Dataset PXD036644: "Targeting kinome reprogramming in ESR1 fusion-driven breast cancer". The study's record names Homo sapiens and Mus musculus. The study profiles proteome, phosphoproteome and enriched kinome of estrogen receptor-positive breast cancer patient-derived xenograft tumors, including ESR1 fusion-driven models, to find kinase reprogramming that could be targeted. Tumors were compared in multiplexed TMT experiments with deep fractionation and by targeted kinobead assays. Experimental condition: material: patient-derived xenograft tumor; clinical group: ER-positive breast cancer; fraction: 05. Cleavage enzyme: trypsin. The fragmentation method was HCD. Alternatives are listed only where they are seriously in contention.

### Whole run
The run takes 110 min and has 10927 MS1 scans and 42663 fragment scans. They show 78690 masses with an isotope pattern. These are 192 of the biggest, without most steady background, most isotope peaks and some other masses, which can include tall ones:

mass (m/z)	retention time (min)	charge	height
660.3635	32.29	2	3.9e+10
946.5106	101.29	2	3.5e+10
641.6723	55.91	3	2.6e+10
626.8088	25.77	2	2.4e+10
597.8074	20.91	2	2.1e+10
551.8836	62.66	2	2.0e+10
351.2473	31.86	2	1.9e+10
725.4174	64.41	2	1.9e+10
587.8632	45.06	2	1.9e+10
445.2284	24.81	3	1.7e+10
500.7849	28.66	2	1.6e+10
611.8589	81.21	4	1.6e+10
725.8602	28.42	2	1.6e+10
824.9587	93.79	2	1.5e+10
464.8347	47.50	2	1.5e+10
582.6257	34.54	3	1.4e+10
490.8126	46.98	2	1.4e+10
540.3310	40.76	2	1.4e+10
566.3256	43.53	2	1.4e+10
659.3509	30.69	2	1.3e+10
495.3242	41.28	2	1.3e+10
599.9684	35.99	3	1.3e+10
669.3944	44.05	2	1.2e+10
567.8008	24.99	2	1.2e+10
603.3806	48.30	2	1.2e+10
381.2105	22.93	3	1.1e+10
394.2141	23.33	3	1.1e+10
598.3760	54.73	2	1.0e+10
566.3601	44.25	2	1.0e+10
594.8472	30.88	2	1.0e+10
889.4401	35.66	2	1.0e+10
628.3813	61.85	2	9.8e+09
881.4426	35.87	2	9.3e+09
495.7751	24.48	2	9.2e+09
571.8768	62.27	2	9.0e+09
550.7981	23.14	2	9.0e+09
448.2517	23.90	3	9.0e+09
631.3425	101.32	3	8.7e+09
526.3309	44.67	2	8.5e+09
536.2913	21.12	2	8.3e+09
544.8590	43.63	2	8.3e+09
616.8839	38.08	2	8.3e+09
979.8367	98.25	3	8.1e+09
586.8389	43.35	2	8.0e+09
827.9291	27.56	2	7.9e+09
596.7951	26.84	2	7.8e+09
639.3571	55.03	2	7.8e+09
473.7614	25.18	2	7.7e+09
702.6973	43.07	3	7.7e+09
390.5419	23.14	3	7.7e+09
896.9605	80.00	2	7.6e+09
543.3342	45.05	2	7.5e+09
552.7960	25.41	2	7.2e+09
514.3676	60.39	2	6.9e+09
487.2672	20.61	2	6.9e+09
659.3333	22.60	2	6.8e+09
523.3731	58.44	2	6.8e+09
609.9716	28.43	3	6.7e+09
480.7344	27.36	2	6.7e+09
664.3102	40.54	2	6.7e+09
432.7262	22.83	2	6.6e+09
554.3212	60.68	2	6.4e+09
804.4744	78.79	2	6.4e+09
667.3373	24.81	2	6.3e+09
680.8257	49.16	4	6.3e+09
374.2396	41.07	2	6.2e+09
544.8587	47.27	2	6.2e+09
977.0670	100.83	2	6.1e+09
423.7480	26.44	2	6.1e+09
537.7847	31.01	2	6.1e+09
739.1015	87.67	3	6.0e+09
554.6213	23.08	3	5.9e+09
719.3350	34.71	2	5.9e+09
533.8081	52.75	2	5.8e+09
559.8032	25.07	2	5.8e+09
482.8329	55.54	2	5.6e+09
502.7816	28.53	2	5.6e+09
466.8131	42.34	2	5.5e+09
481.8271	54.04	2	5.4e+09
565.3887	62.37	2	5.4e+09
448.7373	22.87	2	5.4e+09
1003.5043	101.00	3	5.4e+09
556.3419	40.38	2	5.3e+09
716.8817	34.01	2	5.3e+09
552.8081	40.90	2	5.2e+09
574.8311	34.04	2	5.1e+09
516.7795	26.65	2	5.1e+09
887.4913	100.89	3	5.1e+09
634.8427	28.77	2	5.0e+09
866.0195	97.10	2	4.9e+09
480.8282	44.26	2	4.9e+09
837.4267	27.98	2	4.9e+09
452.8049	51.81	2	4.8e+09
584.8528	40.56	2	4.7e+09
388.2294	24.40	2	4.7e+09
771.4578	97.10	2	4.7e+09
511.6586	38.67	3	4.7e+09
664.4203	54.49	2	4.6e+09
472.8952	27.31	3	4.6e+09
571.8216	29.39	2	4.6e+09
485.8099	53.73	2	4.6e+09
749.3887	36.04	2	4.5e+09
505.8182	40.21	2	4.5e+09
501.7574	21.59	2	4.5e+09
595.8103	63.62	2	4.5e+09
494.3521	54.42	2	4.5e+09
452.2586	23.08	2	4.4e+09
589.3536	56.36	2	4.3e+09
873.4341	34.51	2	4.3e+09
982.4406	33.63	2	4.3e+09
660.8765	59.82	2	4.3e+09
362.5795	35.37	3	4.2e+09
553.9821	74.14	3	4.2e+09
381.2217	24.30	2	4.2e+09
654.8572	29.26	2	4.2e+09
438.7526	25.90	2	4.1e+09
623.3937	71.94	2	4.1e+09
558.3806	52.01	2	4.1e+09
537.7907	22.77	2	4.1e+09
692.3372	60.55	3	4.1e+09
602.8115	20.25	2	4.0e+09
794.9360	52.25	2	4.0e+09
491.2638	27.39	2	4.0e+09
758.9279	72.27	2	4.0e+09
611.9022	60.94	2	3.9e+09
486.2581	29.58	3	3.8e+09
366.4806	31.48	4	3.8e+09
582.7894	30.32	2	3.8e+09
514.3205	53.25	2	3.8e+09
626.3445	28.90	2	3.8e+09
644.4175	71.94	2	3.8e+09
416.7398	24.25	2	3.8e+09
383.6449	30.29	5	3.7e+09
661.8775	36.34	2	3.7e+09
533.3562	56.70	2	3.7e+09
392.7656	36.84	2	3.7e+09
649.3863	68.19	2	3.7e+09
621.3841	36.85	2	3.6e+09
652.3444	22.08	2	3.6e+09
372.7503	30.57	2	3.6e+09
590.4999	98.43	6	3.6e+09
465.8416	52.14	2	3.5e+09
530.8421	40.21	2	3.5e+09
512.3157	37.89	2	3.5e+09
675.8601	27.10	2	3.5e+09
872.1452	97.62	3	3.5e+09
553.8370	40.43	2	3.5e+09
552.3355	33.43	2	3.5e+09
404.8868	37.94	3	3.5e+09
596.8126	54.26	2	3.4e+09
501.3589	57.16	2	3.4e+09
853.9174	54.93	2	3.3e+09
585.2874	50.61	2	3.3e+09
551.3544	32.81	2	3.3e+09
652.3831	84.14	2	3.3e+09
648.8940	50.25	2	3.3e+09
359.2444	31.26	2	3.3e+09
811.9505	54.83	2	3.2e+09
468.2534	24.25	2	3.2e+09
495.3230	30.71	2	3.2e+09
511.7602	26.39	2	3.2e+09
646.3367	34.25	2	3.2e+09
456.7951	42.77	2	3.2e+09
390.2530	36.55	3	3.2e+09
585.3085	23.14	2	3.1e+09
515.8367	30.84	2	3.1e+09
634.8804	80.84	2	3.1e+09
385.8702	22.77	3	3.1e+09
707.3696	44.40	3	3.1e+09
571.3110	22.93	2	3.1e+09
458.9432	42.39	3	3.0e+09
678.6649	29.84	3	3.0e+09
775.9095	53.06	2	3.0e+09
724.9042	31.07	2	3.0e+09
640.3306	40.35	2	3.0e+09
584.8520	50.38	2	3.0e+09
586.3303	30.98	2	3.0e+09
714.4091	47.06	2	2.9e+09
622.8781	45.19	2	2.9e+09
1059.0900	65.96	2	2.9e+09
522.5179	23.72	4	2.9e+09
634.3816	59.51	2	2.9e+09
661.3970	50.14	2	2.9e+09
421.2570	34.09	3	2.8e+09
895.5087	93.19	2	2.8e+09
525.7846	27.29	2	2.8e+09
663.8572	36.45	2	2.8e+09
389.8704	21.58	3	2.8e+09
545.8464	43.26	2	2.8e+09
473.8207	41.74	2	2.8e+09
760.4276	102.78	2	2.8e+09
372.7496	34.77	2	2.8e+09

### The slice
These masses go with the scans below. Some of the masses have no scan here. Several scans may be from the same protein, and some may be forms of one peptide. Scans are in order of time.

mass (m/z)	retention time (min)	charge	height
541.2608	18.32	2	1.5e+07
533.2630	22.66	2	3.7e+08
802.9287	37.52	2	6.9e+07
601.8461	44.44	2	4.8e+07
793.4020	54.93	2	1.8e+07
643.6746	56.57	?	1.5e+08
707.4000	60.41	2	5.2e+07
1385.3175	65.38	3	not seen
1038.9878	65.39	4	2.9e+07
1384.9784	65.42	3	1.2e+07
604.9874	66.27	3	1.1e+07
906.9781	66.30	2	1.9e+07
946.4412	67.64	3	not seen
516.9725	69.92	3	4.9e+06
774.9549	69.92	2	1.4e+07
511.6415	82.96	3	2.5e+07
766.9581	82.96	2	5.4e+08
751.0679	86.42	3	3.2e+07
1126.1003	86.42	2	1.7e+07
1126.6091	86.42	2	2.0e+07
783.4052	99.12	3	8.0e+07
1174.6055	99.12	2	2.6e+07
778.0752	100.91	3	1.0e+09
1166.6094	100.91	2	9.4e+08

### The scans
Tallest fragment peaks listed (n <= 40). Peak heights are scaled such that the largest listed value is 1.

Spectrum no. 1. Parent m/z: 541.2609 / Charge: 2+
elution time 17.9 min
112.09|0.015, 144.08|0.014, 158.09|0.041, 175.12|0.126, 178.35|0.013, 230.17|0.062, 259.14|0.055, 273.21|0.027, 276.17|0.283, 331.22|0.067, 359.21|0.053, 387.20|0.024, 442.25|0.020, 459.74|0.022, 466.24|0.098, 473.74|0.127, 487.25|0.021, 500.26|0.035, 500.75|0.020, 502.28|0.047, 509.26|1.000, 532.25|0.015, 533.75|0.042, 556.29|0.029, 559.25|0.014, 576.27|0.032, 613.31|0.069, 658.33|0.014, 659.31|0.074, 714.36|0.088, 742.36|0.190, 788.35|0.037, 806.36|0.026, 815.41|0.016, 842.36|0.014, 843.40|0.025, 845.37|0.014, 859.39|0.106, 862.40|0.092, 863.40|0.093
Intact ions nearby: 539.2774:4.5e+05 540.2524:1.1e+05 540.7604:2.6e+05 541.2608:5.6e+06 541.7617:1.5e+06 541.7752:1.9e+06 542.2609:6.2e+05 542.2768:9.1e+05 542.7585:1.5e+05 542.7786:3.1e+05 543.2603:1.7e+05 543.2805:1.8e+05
Top candidate: [TMT6plex]-EM[Oxidation]NGETR (confidence 99%)
Peak identities:
- y1 +R, 175.12
- y2 +T, 276.17
- y5 +NGE, 576.27
- b1 +[TMT6plex]-E, 359.21
- b5, 806.36
- y1-17, 158.09
- y2-17, 259.14
- y3-18, 387.20
- y5-17, 559.25
- y6-64, 659.31
- b2-64, 442.25
- b3-64, 556.29
- b4-64, 613.31
- b5-64, 742.36
- b6-64, 843.40
- a1, 331.22
- prec-64(2+), 509.26
- immonium R-17, 112.09
- intact tag, 230.17

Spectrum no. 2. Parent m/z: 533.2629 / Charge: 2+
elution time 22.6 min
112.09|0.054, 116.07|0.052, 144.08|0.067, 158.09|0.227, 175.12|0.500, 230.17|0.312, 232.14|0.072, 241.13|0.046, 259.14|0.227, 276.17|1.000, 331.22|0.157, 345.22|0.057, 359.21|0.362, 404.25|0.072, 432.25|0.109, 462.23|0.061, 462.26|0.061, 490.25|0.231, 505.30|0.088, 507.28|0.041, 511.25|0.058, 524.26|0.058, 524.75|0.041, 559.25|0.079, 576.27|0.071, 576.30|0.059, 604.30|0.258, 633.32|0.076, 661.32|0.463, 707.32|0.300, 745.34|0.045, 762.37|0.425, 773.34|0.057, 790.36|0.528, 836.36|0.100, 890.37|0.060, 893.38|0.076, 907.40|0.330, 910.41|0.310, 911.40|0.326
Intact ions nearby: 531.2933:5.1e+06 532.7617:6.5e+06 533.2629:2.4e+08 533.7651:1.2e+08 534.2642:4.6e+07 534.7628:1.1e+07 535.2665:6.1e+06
Relative to scan 1, the neutral mass is about 16.00 Da lighter. Recurring here: that scan's b1, y1, y2 and y5. Shifted by that mass: that scan's b5 to 790.36.
Top candidate: [TMT6plex]-EMNGETR (confidence 99%)
Peak identities:
- y1 +R, 175.12
- y2 +T, 276.17
- y4 +GE, 462.23
- y5 +N, 576.27
- y6 +M, 707.32
- b1 +[TMT6plex]-E, 359.21
- b2 +M, 490.25
- b3 +N, 604.30
- b4 +G, 661.32
- b5 +E, 790.36
- y1-17, 158.09
- y2-17, 259.14
- y5-17, 559.25
- b5-17, 773.34
- a1, 331.22
- a2, 462.26
- a3, 576.30
- a4, 633.32
- a5, 762.37
- prec-18(2+), 524.26
- prec-17(2+), 524.75
- immonium R-17, 112.09
- intact tag, 230.17

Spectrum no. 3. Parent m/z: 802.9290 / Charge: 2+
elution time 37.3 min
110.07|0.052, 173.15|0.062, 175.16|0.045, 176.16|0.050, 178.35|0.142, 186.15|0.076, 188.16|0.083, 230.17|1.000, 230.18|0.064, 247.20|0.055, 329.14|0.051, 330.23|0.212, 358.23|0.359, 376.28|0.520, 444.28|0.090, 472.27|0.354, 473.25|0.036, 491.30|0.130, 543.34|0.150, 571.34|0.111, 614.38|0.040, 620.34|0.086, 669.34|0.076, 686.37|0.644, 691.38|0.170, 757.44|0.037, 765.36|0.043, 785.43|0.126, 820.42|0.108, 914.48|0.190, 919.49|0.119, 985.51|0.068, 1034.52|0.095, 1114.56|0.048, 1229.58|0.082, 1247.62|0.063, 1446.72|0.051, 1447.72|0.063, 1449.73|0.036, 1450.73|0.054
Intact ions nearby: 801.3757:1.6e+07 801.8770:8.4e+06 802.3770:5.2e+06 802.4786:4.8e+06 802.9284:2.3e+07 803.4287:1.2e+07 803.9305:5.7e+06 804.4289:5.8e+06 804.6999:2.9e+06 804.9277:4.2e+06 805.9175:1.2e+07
Top candidate: [TMT6plex]-QNVDVEAEDK[TMT6plex] (confidence 99%)
Peak identities:
- y1 +K[TMT6plex], 376.28
- y2 +D, 491.30
- y3 +E, 620.34
- y4 +A, 691.38
- y5 +E, 820.42
- y6 +V, 919.49
- y7 +D, 1034.52
- y9 +NV, 1247.62
- b1 +[TMT6plex]-Q, 358.23
- b2 +N, 472.27
- b3 +V, 571.34
- b4 +D, 686.37
- b5 +V, 785.43
- b6 +E, 914.48
- b7 +A, 985.51
- b8 +E, 1114.56
- b9 +D, 1229.58
- b4-17, 669.34
- a1, 330.23
- a2, 444.28
- a3, 543.34
- a5, 757.44
- int(NVD), 329.14
- intact tag, 230.17

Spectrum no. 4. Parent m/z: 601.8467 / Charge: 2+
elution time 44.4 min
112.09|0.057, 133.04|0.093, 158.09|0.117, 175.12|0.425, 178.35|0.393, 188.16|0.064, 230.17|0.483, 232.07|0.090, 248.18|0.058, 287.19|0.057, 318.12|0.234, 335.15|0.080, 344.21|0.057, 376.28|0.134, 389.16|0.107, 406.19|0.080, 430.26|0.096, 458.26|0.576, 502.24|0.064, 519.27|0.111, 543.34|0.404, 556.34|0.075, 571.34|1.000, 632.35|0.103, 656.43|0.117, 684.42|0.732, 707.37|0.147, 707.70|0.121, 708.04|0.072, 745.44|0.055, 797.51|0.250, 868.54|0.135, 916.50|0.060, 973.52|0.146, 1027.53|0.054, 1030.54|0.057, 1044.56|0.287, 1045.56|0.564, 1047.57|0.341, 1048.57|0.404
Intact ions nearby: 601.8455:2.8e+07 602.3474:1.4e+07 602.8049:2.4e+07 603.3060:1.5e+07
Top candidate: [TMT6plex]-GGNIILAC[Carbamidomethyl]R (confidence 99%)
Peak identities:
- y1 +R, 175.12
- y2 +C[Carbamidomethyl], 335.15
- y3 +A, 406.19
- y4 +L, 519.27
- y5 +I, 632.35
- y6 +I, 745.44
- y8 +GN, 916.50
- b1 +[TMT6plex]-G, 287.19
- b2 +G, 344.21
- b3 +N, 458.26
- b4 +I, 571.34
- b5 +I, 684.42
- b6 +L, 797.51
- b7 +A, 868.54
- y1-17, 158.09
- y2-17, 318.12
- y3-17, 389.16
- y4-17, 502.24
- a3, 430.26
- a4, 543.34
- a5, 656.43
- int(AC[Carbamidomethyl]), 232.07
- immonium R-17, 112.09
- immonium C(cam), 133.04
- intact tag, 230.17

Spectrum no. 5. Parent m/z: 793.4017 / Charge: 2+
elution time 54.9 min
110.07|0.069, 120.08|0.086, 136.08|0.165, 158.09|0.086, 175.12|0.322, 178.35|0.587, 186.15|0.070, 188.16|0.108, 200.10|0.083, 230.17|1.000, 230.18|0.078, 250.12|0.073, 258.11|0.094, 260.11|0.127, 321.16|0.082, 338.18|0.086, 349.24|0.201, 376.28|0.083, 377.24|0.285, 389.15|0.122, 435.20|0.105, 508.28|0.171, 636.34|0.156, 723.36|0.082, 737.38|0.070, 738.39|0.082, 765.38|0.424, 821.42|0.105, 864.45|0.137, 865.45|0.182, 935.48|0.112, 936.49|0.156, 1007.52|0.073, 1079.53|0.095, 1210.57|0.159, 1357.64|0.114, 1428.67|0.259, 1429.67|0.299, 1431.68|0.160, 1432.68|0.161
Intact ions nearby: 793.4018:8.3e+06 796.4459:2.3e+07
Top candidate: [TMT6plex]-FMQEVAAQNYR (confidence 99%)
Peak identities:
- y1 +R, 175.12
- y2 +Y, 338.18
- y7, 821.42
- b1 +[TMT6plex]-F, 377.24
- b2 +M, 508.28
- b3 +Q, 636.34
- b4 +E, 765.38
- b5 +V, 864.45
- b6 +A, 935.48
- y1-17, 158.09
- y2-17, 321.16
- y3-17, 435.20
- a1, 349.24
- a4, 737.38
- int(MQE), 389.15
- immonium F, 120.08
- immonium Y, 136.08
- intact tag, 230.17

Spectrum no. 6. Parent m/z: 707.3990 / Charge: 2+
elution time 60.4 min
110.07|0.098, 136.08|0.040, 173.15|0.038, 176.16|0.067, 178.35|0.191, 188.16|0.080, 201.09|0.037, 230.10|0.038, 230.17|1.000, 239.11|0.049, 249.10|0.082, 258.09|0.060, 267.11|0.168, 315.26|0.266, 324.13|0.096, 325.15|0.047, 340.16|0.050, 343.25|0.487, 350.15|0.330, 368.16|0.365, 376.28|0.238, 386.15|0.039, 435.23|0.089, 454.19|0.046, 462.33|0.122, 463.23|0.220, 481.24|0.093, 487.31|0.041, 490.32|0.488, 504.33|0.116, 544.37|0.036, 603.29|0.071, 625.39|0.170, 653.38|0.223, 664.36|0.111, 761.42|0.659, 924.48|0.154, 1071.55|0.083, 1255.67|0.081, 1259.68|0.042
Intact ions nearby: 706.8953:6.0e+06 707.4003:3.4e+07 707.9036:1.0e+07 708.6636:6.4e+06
Top candidate: [TMT6plex]-LFYPC[Carbamidomethyl]QK[TMT6plex] (confidence 99%)
Peak identities:
- y1 +K[TMT6plex], 376.28
- y2 +Q, 504.33
- y3 +C[Carbamidomethyl], 664.36
- y4 +P, 761.42
- y5 +Y, 924.48
- y6 +F, 1071.55
- b1 +[TMT6plex]-L, 343.25
- b2 +F, 490.32
- b3 +Y, 653.38
- y2-17, 487.31
- a1, 315.26
- a2, 462.33
- a3, 625.39
- int(PC[Carbamidomethyl]-28), 230.10
- int(PC[Carbamidomethyl]), 258.09
- int(PC[Carbamidomethyl]Q), 386.15
- immonium Y, 136.08
- intact tag, 230.17

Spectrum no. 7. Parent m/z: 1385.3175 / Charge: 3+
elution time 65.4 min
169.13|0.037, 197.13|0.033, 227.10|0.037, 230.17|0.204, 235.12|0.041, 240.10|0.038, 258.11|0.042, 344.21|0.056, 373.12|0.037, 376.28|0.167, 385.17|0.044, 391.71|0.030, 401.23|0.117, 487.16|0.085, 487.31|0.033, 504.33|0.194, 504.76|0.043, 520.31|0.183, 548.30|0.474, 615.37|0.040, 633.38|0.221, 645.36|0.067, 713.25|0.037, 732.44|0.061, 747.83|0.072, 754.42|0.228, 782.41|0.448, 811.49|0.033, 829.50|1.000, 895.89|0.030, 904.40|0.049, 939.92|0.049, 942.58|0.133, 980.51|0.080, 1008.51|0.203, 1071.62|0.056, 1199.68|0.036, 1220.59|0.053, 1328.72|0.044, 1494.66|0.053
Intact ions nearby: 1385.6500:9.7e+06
Top candidate: [TMT6plex]-NGFPHPEPDC[Carbamidomethyl]NPSEAASEESNSEIEQEIPVEQK[TMT6plex] at M+1 (confidence 95%)
Peak identities:
- y1 +K[TMT6plex], 376.28
- y2 +Q, 504.33
- y3 +E, 633.38
- y4 +V, 732.44
- y5 +P, 829.50
- y6 +I, 942.58
- y7 +E, 1071.62
- y8 +Q, 1199.68
- y9 +E, 1328.72
- b1 +[TMT6plex]-N, 344.21
- b2 +G, 401.23
- b3 +F, 548.30
- b4 +P, 645.36
- b5 +H, 782.41
- b5(2+), 391.71
- b7 +PE, 1008.51
- b7(2+), 504.76
- b9 +PD, 1220.59
- b11 +C[Carbamidomethyl]N, 1494.66
- b11(2+), 747.83
- b14(2+) +PSE, 904.40
- b15(2+) +A, 939.92
- y2-17, 487.31
- y3-18, 615.37
- y5-18, 811.49
- b14-17(2+), 895.89
- a3, 520.31
- a5, 754.42
- a7, 980.51
- int(PV-28), 169.13
- int(PV), 197.13
- int(PE), 227.10
- int(PH), 235.12
- int(EQ-18), 240.10
- int(EQ), 258.11
- int(PDC[Carbamidomethyl]), 373.12
- int(PSEA), 385.17
- int(PDC[Carbamidomethyl]N), 487.16
- int(PEPDC[Carbamidomethyl]N), 713.25
- intact tag, 230.17

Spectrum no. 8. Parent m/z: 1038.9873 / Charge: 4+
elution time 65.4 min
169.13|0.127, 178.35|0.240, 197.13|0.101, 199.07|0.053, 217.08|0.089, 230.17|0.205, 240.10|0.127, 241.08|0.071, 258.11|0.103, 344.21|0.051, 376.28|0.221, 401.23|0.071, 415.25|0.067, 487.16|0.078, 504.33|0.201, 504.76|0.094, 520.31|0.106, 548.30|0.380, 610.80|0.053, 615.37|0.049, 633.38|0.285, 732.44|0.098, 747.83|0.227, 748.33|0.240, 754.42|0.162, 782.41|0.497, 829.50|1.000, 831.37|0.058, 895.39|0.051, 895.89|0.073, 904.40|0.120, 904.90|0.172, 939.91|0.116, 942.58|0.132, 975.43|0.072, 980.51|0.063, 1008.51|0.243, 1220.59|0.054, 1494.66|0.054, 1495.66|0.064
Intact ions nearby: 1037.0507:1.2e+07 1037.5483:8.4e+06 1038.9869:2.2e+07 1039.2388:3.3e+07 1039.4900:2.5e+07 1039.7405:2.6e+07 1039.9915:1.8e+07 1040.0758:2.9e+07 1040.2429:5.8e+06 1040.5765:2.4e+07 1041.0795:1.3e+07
Top candidate: [TMT6plex]-NGFPHPEPDC[Carbamidomethyl]NPSEAASEESNSEIEQEIPVEQK[TMT6plex] (confidence 99%)
Peak identities:
- y1 +K[TMT6plex], 376.28
- y2 +Q, 504.33
- y3 +E, 633.38
- y4 +V, 732.44
- y5 +P, 829.50
- y5(2+), 415.25
- y6 +I, 942.58
- b1 +[TMT6plex]-N, 344.21
- b2 +G, 401.23
- b3 +F, 548.30
- b5 +PH, 782.41
- b7 +PE, 1008.51
- b7(2+), 504.76
- b9 +PD, 1220.59
- b9(2+), 610.80
- b11 +C[Carbamidomethyl]N, 1494.66
- b11(2+), 747.83
- b14(2+) +PSE, 904.40
- b15(2+) +A, 939.91
- b16(2+) +A, 975.43
- y3-18, 615.37
- b13-17(2+), 831.37
- b14-18(2+), 895.39
- b14-17(2+), 895.89
- a3, 520.31
- a5, 754.42
- a7, 980.51
- int(PV-28), 169.13
- int(PV), 197.13
- int(SE-18), 199.07
- int(SE), 217.08
- int(EQ-18), 240.10
- int(EQ), 258.11
- int(PDC[Carbamidomethyl]N), 487.16
- intact tag, 230.17
- b11(2+)+i, 748.33
- b14(2+)+i, 904.90
- b11+i, 1495.66

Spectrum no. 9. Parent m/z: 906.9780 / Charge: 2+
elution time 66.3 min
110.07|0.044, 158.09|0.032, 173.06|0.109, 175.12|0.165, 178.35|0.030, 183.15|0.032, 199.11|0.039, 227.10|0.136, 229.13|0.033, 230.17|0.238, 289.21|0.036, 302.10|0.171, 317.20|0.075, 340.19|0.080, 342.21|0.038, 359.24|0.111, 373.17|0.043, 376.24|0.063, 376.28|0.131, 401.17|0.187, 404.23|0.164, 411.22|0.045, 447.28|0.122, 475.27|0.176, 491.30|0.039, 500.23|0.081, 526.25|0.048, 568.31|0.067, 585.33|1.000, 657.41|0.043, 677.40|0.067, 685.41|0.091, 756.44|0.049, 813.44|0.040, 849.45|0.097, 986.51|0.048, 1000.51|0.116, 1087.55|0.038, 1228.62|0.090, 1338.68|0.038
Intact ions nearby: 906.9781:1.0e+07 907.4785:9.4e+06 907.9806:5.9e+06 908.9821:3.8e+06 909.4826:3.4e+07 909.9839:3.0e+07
Top candidate: [TMT6plex]-SSAPLAEDIDPELAR (confidence 99%)
Peak identities:
- y1 +R, 175.12
- y3 +LA, 359.24
- y5 +PE, 585.33
- y7 +ID, 813.44
- y12, 1338.68
- b1 +[TMT6plex]-S, 317.20
- b2 +S, 404.23
- b3 +A, 475.27
- b5 +PL, 685.41
- b6 +A, 756.44
- b8 +ED, 1000.51
- b10 +ID, 1228.62
- y1-17, 158.09
- y2-17, 229.13
- y3-17, 342.21
- y5-17, 568.31
- a1, 289.21
- a2, 376.24
- a3, 447.28
- a5, 657.41
- int(PE-28), 199.11
- int(PE), 227.10
- int(PEL), 340.19
- int(PLAE), 411.22
- int(PLAED), 526.25
- intact tag, 230.17

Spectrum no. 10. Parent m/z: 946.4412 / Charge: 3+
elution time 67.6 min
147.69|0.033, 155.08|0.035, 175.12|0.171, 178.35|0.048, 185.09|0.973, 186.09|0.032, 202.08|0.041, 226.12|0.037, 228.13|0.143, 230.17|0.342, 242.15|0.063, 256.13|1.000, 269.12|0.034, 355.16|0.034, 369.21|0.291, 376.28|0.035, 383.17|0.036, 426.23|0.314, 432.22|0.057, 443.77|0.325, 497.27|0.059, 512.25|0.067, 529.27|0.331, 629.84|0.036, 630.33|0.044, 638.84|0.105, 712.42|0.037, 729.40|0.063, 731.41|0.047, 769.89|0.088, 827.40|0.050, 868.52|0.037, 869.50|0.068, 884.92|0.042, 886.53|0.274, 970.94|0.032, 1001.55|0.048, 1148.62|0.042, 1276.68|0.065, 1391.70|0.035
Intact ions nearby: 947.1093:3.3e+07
Top candidate: [Acetyl]-AAALGASGGAGAGDDDFDQFDK[TMT6plex]PGAER (confidence 99%)
Peak identities:
- y1 +R, 175.12
- y4 +GAE, 432.22
- y5 +P, 529.27
- y6 +K[TMT6plex], 886.53
- y6(2+), 443.77
- y7 +D, 1001.55
- y8 +F, 1148.62
- y9 +Q, 1276.68
- y9(2+), 638.84
- y10 +D, 1391.70
- y11(2+) +F, 769.89
- y12(2+) +D, 827.40
- y13(2+) +D, 884.92
- y15(2+) +GD, 970.94
- b2 +[Acetyl]-AA, 185.09
- b3 +A, 256.13
- b4 +L, 369.21
- b5 +G, 426.23
- b6 +A, 497.27
- y5-17, 512.25
- y6-18, 868.52
- y6-17, 869.50
- y9-18(2+), 629.84
- y9-17(2+), 630.33
- a3, 228.13
- int(PG), 155.08
- int(GGA), 186.09
- int(SGG), 202.08
- int(PGA), 226.12
- int(ALG), 242.15
- int(PGAE), 355.16
- intact tag, 230.17

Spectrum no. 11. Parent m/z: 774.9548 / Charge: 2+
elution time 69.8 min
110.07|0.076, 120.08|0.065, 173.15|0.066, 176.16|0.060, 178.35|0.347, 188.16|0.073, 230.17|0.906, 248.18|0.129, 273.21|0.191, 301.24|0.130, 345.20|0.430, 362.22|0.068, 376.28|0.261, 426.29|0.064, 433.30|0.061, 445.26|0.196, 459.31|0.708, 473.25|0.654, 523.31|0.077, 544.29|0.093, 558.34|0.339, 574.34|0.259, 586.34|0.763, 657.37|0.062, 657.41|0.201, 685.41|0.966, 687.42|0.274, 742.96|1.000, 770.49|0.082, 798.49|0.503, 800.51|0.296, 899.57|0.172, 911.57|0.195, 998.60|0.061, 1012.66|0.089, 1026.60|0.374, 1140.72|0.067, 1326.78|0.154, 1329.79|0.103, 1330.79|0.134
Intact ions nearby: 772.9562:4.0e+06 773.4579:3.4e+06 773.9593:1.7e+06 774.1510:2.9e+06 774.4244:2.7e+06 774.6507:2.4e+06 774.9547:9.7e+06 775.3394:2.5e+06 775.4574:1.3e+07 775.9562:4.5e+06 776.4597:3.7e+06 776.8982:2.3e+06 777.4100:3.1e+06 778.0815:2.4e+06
Top candidate: [TMT6plex]-DQLVILDM[Oxidation]K[TMT6plex] (confidence 99%)
Peak identities:
- y1 +K[TMT6plex], 376.28
- y2 +M[Oxidation], 523.31
- b1 +[TMT6plex]-D, 345.20
- b2 +Q, 473.25
- b3 +L, 586.34
- b4 +V, 685.41
- b5 +I, 798.49
- b6 +L, 911.57
- b7 +D, 1026.60
- y2-64, 459.31
- y3-64, 574.34
- y4-64, 687.42
- y5-64, 800.51
- y6-64, 899.57
- y7-64, 1012.66
- y8-64, 1140.72
- a2, 445.26
- a3, 558.34
- a4, 657.41
- a5, 770.49
- a7, 998.60
- prec-64(2+), 742.96
- intact tag, 230.17

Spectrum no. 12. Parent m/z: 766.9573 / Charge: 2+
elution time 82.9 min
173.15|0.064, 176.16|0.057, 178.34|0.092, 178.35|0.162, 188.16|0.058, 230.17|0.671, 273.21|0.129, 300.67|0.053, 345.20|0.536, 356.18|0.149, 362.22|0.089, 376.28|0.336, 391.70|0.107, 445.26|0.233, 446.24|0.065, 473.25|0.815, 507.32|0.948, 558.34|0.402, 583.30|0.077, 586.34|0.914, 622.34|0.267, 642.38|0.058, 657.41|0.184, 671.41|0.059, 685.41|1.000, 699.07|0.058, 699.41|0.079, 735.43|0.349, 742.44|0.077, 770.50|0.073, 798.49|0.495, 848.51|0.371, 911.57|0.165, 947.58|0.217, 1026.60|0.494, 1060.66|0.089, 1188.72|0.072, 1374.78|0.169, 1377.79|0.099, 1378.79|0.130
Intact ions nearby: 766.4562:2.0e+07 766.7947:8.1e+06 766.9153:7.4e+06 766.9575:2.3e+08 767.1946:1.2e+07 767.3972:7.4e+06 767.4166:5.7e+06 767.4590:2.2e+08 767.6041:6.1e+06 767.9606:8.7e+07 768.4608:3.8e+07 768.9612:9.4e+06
Against scan 11, the neutral mass is about 15.99 Da lighter. The peaks in common include scan 11's b1, b2, b3, b4, b5, b6, b7 and y1. Moved by the same mass: that scan's y2 to 507.32.
Top candidate: [TMT6plex]-DQLVILDMK[TMT6plex] (confidence 99%)
Peak identities:
- y1 +K[TMT6plex], 376.28
- y2 +M, 507.32
- y3 +D, 622.34
- y4 +L, 735.43
- y5 +I, 848.51
- y6 +V, 947.58
- y7 +L, 1060.66
- y8 +Q, 1188.72
- b1 +[TMT6plex]-D, 345.20
- b2 +Q, 473.25
- b3 +L, 586.34
- b4 +V, 685.41
- b5 +I, 798.49
- b6 +L, 911.57
- b7 +D, 1026.60
- a2, 445.26
- a3, 558.34
- a4, 657.41
- a5, 770.50
- intact tag, 230.17

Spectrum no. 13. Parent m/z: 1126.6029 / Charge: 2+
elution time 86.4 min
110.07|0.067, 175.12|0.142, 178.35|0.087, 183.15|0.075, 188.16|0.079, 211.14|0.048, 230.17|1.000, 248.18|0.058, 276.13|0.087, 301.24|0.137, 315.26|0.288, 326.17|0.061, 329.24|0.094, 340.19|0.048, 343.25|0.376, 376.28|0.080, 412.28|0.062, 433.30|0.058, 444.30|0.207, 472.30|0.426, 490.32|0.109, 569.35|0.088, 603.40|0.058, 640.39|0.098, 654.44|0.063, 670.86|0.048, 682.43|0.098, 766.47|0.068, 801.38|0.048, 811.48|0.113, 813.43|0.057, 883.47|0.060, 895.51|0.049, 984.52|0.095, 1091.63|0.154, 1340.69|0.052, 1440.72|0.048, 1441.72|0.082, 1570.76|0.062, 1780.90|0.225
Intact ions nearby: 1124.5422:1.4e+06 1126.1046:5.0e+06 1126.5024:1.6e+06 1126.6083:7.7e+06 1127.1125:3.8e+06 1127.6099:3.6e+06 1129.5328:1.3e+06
Top candidate: [TMT6plex]-LEPIETNQN[Deamidated]AVFQYISR (confidence 30%) or [TMT6plex]-LEPIETNQ[Deamidated]NAVFQYISR (confidence 25%) or [TMT6plex]-LEPIETN[Deamidated]QNAVFQYISR (confidence 20%) or [TMT6plex]-LEPIETNQNAVFQYISR at M+1 (confidence 15%) or something else (confidence 10%)
The 1 Da shift has two readings: isotope or deamidation.
Peak identities for the first candidate:
- y1 +R, 175.12
- y6, 813.43
- y15, 1780.90
- b1 +[TMT6plex]-L, 343.25
- b2 +E, 472.30
- b3 +P, 569.35
- b4 +I, 682.43
- b5 +E, 811.48
- b10, 1340.69
- a1, 315.26
- a2, 444.30
- a4, 654.44
- int(PI-28), 183.15
- int(PI), 211.14
- int(FQ), 276.13
- int(EPI), 340.19
- intact tag, 230.17

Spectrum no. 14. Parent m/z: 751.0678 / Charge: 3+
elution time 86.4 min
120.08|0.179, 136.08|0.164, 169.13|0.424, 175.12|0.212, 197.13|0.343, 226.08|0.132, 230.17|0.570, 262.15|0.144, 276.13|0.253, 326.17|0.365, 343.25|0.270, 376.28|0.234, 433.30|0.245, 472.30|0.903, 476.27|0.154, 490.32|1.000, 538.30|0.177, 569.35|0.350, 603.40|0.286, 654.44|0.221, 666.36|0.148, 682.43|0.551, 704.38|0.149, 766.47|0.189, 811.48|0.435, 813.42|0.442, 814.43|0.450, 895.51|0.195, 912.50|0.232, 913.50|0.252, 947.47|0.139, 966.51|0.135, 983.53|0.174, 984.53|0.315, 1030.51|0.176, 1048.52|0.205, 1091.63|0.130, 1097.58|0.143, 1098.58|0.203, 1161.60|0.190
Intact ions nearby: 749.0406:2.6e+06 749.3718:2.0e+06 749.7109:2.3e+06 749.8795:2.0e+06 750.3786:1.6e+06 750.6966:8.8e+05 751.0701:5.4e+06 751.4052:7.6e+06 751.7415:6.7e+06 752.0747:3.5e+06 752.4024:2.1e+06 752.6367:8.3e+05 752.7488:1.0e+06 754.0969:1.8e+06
Top candidate: [TMT6plex]-LEPIETNQNAVFQYISR (confidence 99%)
Peak identities:
- y1 +R, 175.12
- y2 +S, 262.15
- y4 +YI, 538.30
- y5 +Q, 666.36
- y6 +F, 813.42
- y7 +V, 912.50
- y8 +A, 983.53
- y9 +N, 1097.58
- b1 +[TMT6plex]-L, 343.25
- b2 +E, 472.30
- b3 +P, 569.35
- b4 +I, 682.43
- b5 +E, 811.48
- y8-17, 966.51
- a4, 654.44
- int(FQ), 276.13
- immonium F, 120.08
- immonium Y, 136.08
- intact tag, 230.17
- y6+i, 814.43
- y7+i, 913.50

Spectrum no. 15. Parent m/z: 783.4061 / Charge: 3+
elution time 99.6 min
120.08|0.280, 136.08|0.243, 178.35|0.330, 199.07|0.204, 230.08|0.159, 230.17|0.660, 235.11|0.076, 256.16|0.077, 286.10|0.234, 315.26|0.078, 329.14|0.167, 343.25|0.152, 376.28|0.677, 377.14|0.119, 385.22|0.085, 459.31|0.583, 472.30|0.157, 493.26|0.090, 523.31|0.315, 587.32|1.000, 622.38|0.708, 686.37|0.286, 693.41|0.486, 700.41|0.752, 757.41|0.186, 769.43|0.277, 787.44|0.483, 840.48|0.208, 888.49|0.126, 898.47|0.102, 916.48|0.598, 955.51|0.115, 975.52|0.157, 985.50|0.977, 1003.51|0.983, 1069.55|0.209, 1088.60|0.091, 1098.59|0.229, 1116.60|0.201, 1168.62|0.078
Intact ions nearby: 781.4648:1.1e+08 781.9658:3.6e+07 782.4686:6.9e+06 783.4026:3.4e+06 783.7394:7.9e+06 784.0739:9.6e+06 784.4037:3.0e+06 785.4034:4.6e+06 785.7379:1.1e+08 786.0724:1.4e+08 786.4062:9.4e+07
Top candidate: [TMT6plex]-LEDLSESIVNDFAYM[Oxidation]K[TMT6plex] (confidence 99%)
Peak identities:
- y1 +K[TMT6plex], 376.28
- y2 +M[Oxidation], 523.31
- y3 +Y, 686.37
- y4 +A, 757.41
- b1 +[TMT6plex]-L, 343.25
- b2 +E, 472.30
- b3 +D, 587.32
- b4 +L, 700.41
- b5 +S, 787.44
- b6 +E, 916.48
- b7 +S, 1003.51
- b8 +I, 1116.60
- y2-64, 459.31
- y3-64, 622.38
- y4-64, 693.41
- y5-64, 840.48
- y6-64, 955.51
- y7-64, 1069.55
- y8-64, 1168.62
- b5-18, 769.43
- b6-18, 898.47
- b7-18, 985.50
- b8-18, 1098.59
- a1, 315.26
- a6, 888.49
- a7, 975.52
- a8, 1088.60
- int(ND), 230.08
- int(AY), 235.11
- int(VND), 329.14
- int(NDF), 377.14
- immonium F, 120.08
- immonium Y, 136.08
- intact tag, 230.17

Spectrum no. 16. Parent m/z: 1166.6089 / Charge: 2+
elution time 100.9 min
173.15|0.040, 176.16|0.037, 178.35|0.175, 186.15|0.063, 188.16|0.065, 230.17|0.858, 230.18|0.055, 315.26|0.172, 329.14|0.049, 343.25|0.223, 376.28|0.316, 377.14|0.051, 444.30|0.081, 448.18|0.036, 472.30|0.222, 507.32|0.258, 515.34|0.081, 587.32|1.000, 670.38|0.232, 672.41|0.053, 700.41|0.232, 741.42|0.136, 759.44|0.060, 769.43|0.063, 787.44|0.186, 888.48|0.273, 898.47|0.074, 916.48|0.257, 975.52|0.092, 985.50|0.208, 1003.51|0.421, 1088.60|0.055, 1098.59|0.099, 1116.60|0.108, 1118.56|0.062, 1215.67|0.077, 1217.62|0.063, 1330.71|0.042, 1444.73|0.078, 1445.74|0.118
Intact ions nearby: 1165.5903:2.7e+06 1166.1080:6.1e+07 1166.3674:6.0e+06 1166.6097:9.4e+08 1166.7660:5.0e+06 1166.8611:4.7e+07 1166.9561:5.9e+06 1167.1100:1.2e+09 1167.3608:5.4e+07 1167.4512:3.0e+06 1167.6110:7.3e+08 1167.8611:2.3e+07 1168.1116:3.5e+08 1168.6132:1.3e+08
Relative to scan 15, this peptide measures about 15.99 Da lighter. Recurring here: that scan's b2, b3, b4, b5, b6, b7, b8 and y1. Shifted by that mass: that scan's y2 to 507.32, y3 to 670.38, y4 to 741.42.
Top candidate: [TMT6plex]-LEDLSESIVNDFAYMK[TMT6plex] (confidence 95%)
Peak identities:
- y1 +K[TMT6plex], 376.28
- y2 +M, 507.32
- y3 +Y, 670.38
- y4 +A, 741.42
- y5 +F, 888.48
- b1 +[TMT6plex]-L, 343.25
- b2 +E, 472.30
- b3 +D, 587.32
- b4 +L, 700.41
- b5 +S, 787.44
- b6 +E, 916.48
- b7 +S, 1003.51
- b8 +I, 1116.60
- b9 +V, 1215.67
- b11 +ND, 1444.73
- b5-18, 769.43
- b6-18, 898.47
- b7-18, 985.50
- b8-18, 1098.59
- a1, 315.26
- a2, 444.30
- a4, 672.41
- a5, 759.44
- a7, 975.52
- a8, 1088.60
- int(VND), 329.14
- int(NDF), 377.14
- int(NDFA), 448.18
- intact tag, 230.17
- b11+i, 1445.74

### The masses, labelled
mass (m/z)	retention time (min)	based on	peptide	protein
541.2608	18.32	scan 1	[TMT6plex]-EM[Oxidation]NGETR	DDX21
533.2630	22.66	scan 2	[TMT6plex]-EMNGETR	DDX21
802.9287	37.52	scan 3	[TMT6plex]-QNVDVEAEDK[TMT6plex]	MIB1
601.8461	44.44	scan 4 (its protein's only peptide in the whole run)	[TMT6plex]-GGNIILAC[Carbamidomethyl]R	RDH13 (rests on one peptide)
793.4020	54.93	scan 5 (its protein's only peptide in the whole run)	[TMT6plex]-FMQEVAAQNYR	Wdr81 (rests on one peptide)
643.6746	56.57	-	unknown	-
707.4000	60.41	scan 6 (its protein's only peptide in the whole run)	[TMT6plex]-LFYPC[Carbamidomethyl]QK[TMT6plex]	PAFAH2 (rests on one peptide)
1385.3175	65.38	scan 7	[TMT6plex]-NGFPHPEPDC[Carbamidomethyl]NPSEAASEESNSEIEQEIPVEQK[TMT6plex] at M+1	DDX21
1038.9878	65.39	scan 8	[TMT6plex]-NGFPHPEPDC[Carbamidomethyl]NPSEAASEESNSEIEQEIPVEQK[TMT6plex]	DDX21
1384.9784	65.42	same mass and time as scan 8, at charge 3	[TMT6plex]-NGFPHPEPDC[Carbamidomethyl]NPSEAASEESNSEIEQEIPVEQK[TMT6plex]	DDX21
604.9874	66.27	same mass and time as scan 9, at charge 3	[TMT6plex]-SSAPLAEDIDPELAR	HGS
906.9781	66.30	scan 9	[TMT6plex]-SSAPLAEDIDPELAR	HGS
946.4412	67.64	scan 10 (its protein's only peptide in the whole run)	[Acetyl]-AAALGASGGAGAGDDDFDQFDK[TMT6plex]PGAER	RBM33 (rests on one peptide)
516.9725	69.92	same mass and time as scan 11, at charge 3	[TMT6plex]-DQLVILDM[Oxidation]K[TMT6plex]	TMED10
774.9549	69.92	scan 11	[TMT6plex]-DQLVILDM[Oxidation]K[TMT6plex]	TMED10
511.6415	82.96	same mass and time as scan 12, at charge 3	[TMT6plex]-DQLVILDMK[TMT6plex]	TMED10
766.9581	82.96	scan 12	[TMT6plex]-DQLVILDMK[TMT6plex]	TMED10
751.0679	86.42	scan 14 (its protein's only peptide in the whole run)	[TMT6plex]-LEPIETNQNAVFQYISR	ZNF800 (rests on one peptide)
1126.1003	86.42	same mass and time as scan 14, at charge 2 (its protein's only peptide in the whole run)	[TMT6plex]-LEPIETNQNAVFQYISR	ZNF800 (rests on one peptide)
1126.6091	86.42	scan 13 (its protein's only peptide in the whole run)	[TMT6plex]-LEPIETNQN[Deamidated]AVFQYISR (uncertain)	ZNF800 (rests on one peptide)
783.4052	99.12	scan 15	[TMT6plex]-LEDLSESIVNDFAYM[Oxidation]K[TMT6plex]	TMED10
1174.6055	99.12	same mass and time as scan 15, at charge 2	[TMT6plex]-LEDLSESIVNDFAYM[Oxidation]K[TMT6plex]	TMED10
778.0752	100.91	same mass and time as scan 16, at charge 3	[TMT6plex]-LEDLSESIVNDFAYMK[TMT6plex]	TMED10
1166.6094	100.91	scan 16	[TMT6plex]-LEDLSESIVNDFAYMK[TMT6plex]	TMED10

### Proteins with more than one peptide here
- Scans 1, 2, 7 and 8: 2 peptides of Nucleolar RNA helicase 2 (DDX21, Q9NR30). These scans cover residues 138-144 and 152-184 of its 783 residues.
- Scans 11, 12, 15 and 16: 2 peptides of Transmembrane emp24 domain-containing protein 10 (TMED10, P49755). These scans cover residues 119-127 and 154-169 of its 219 residues.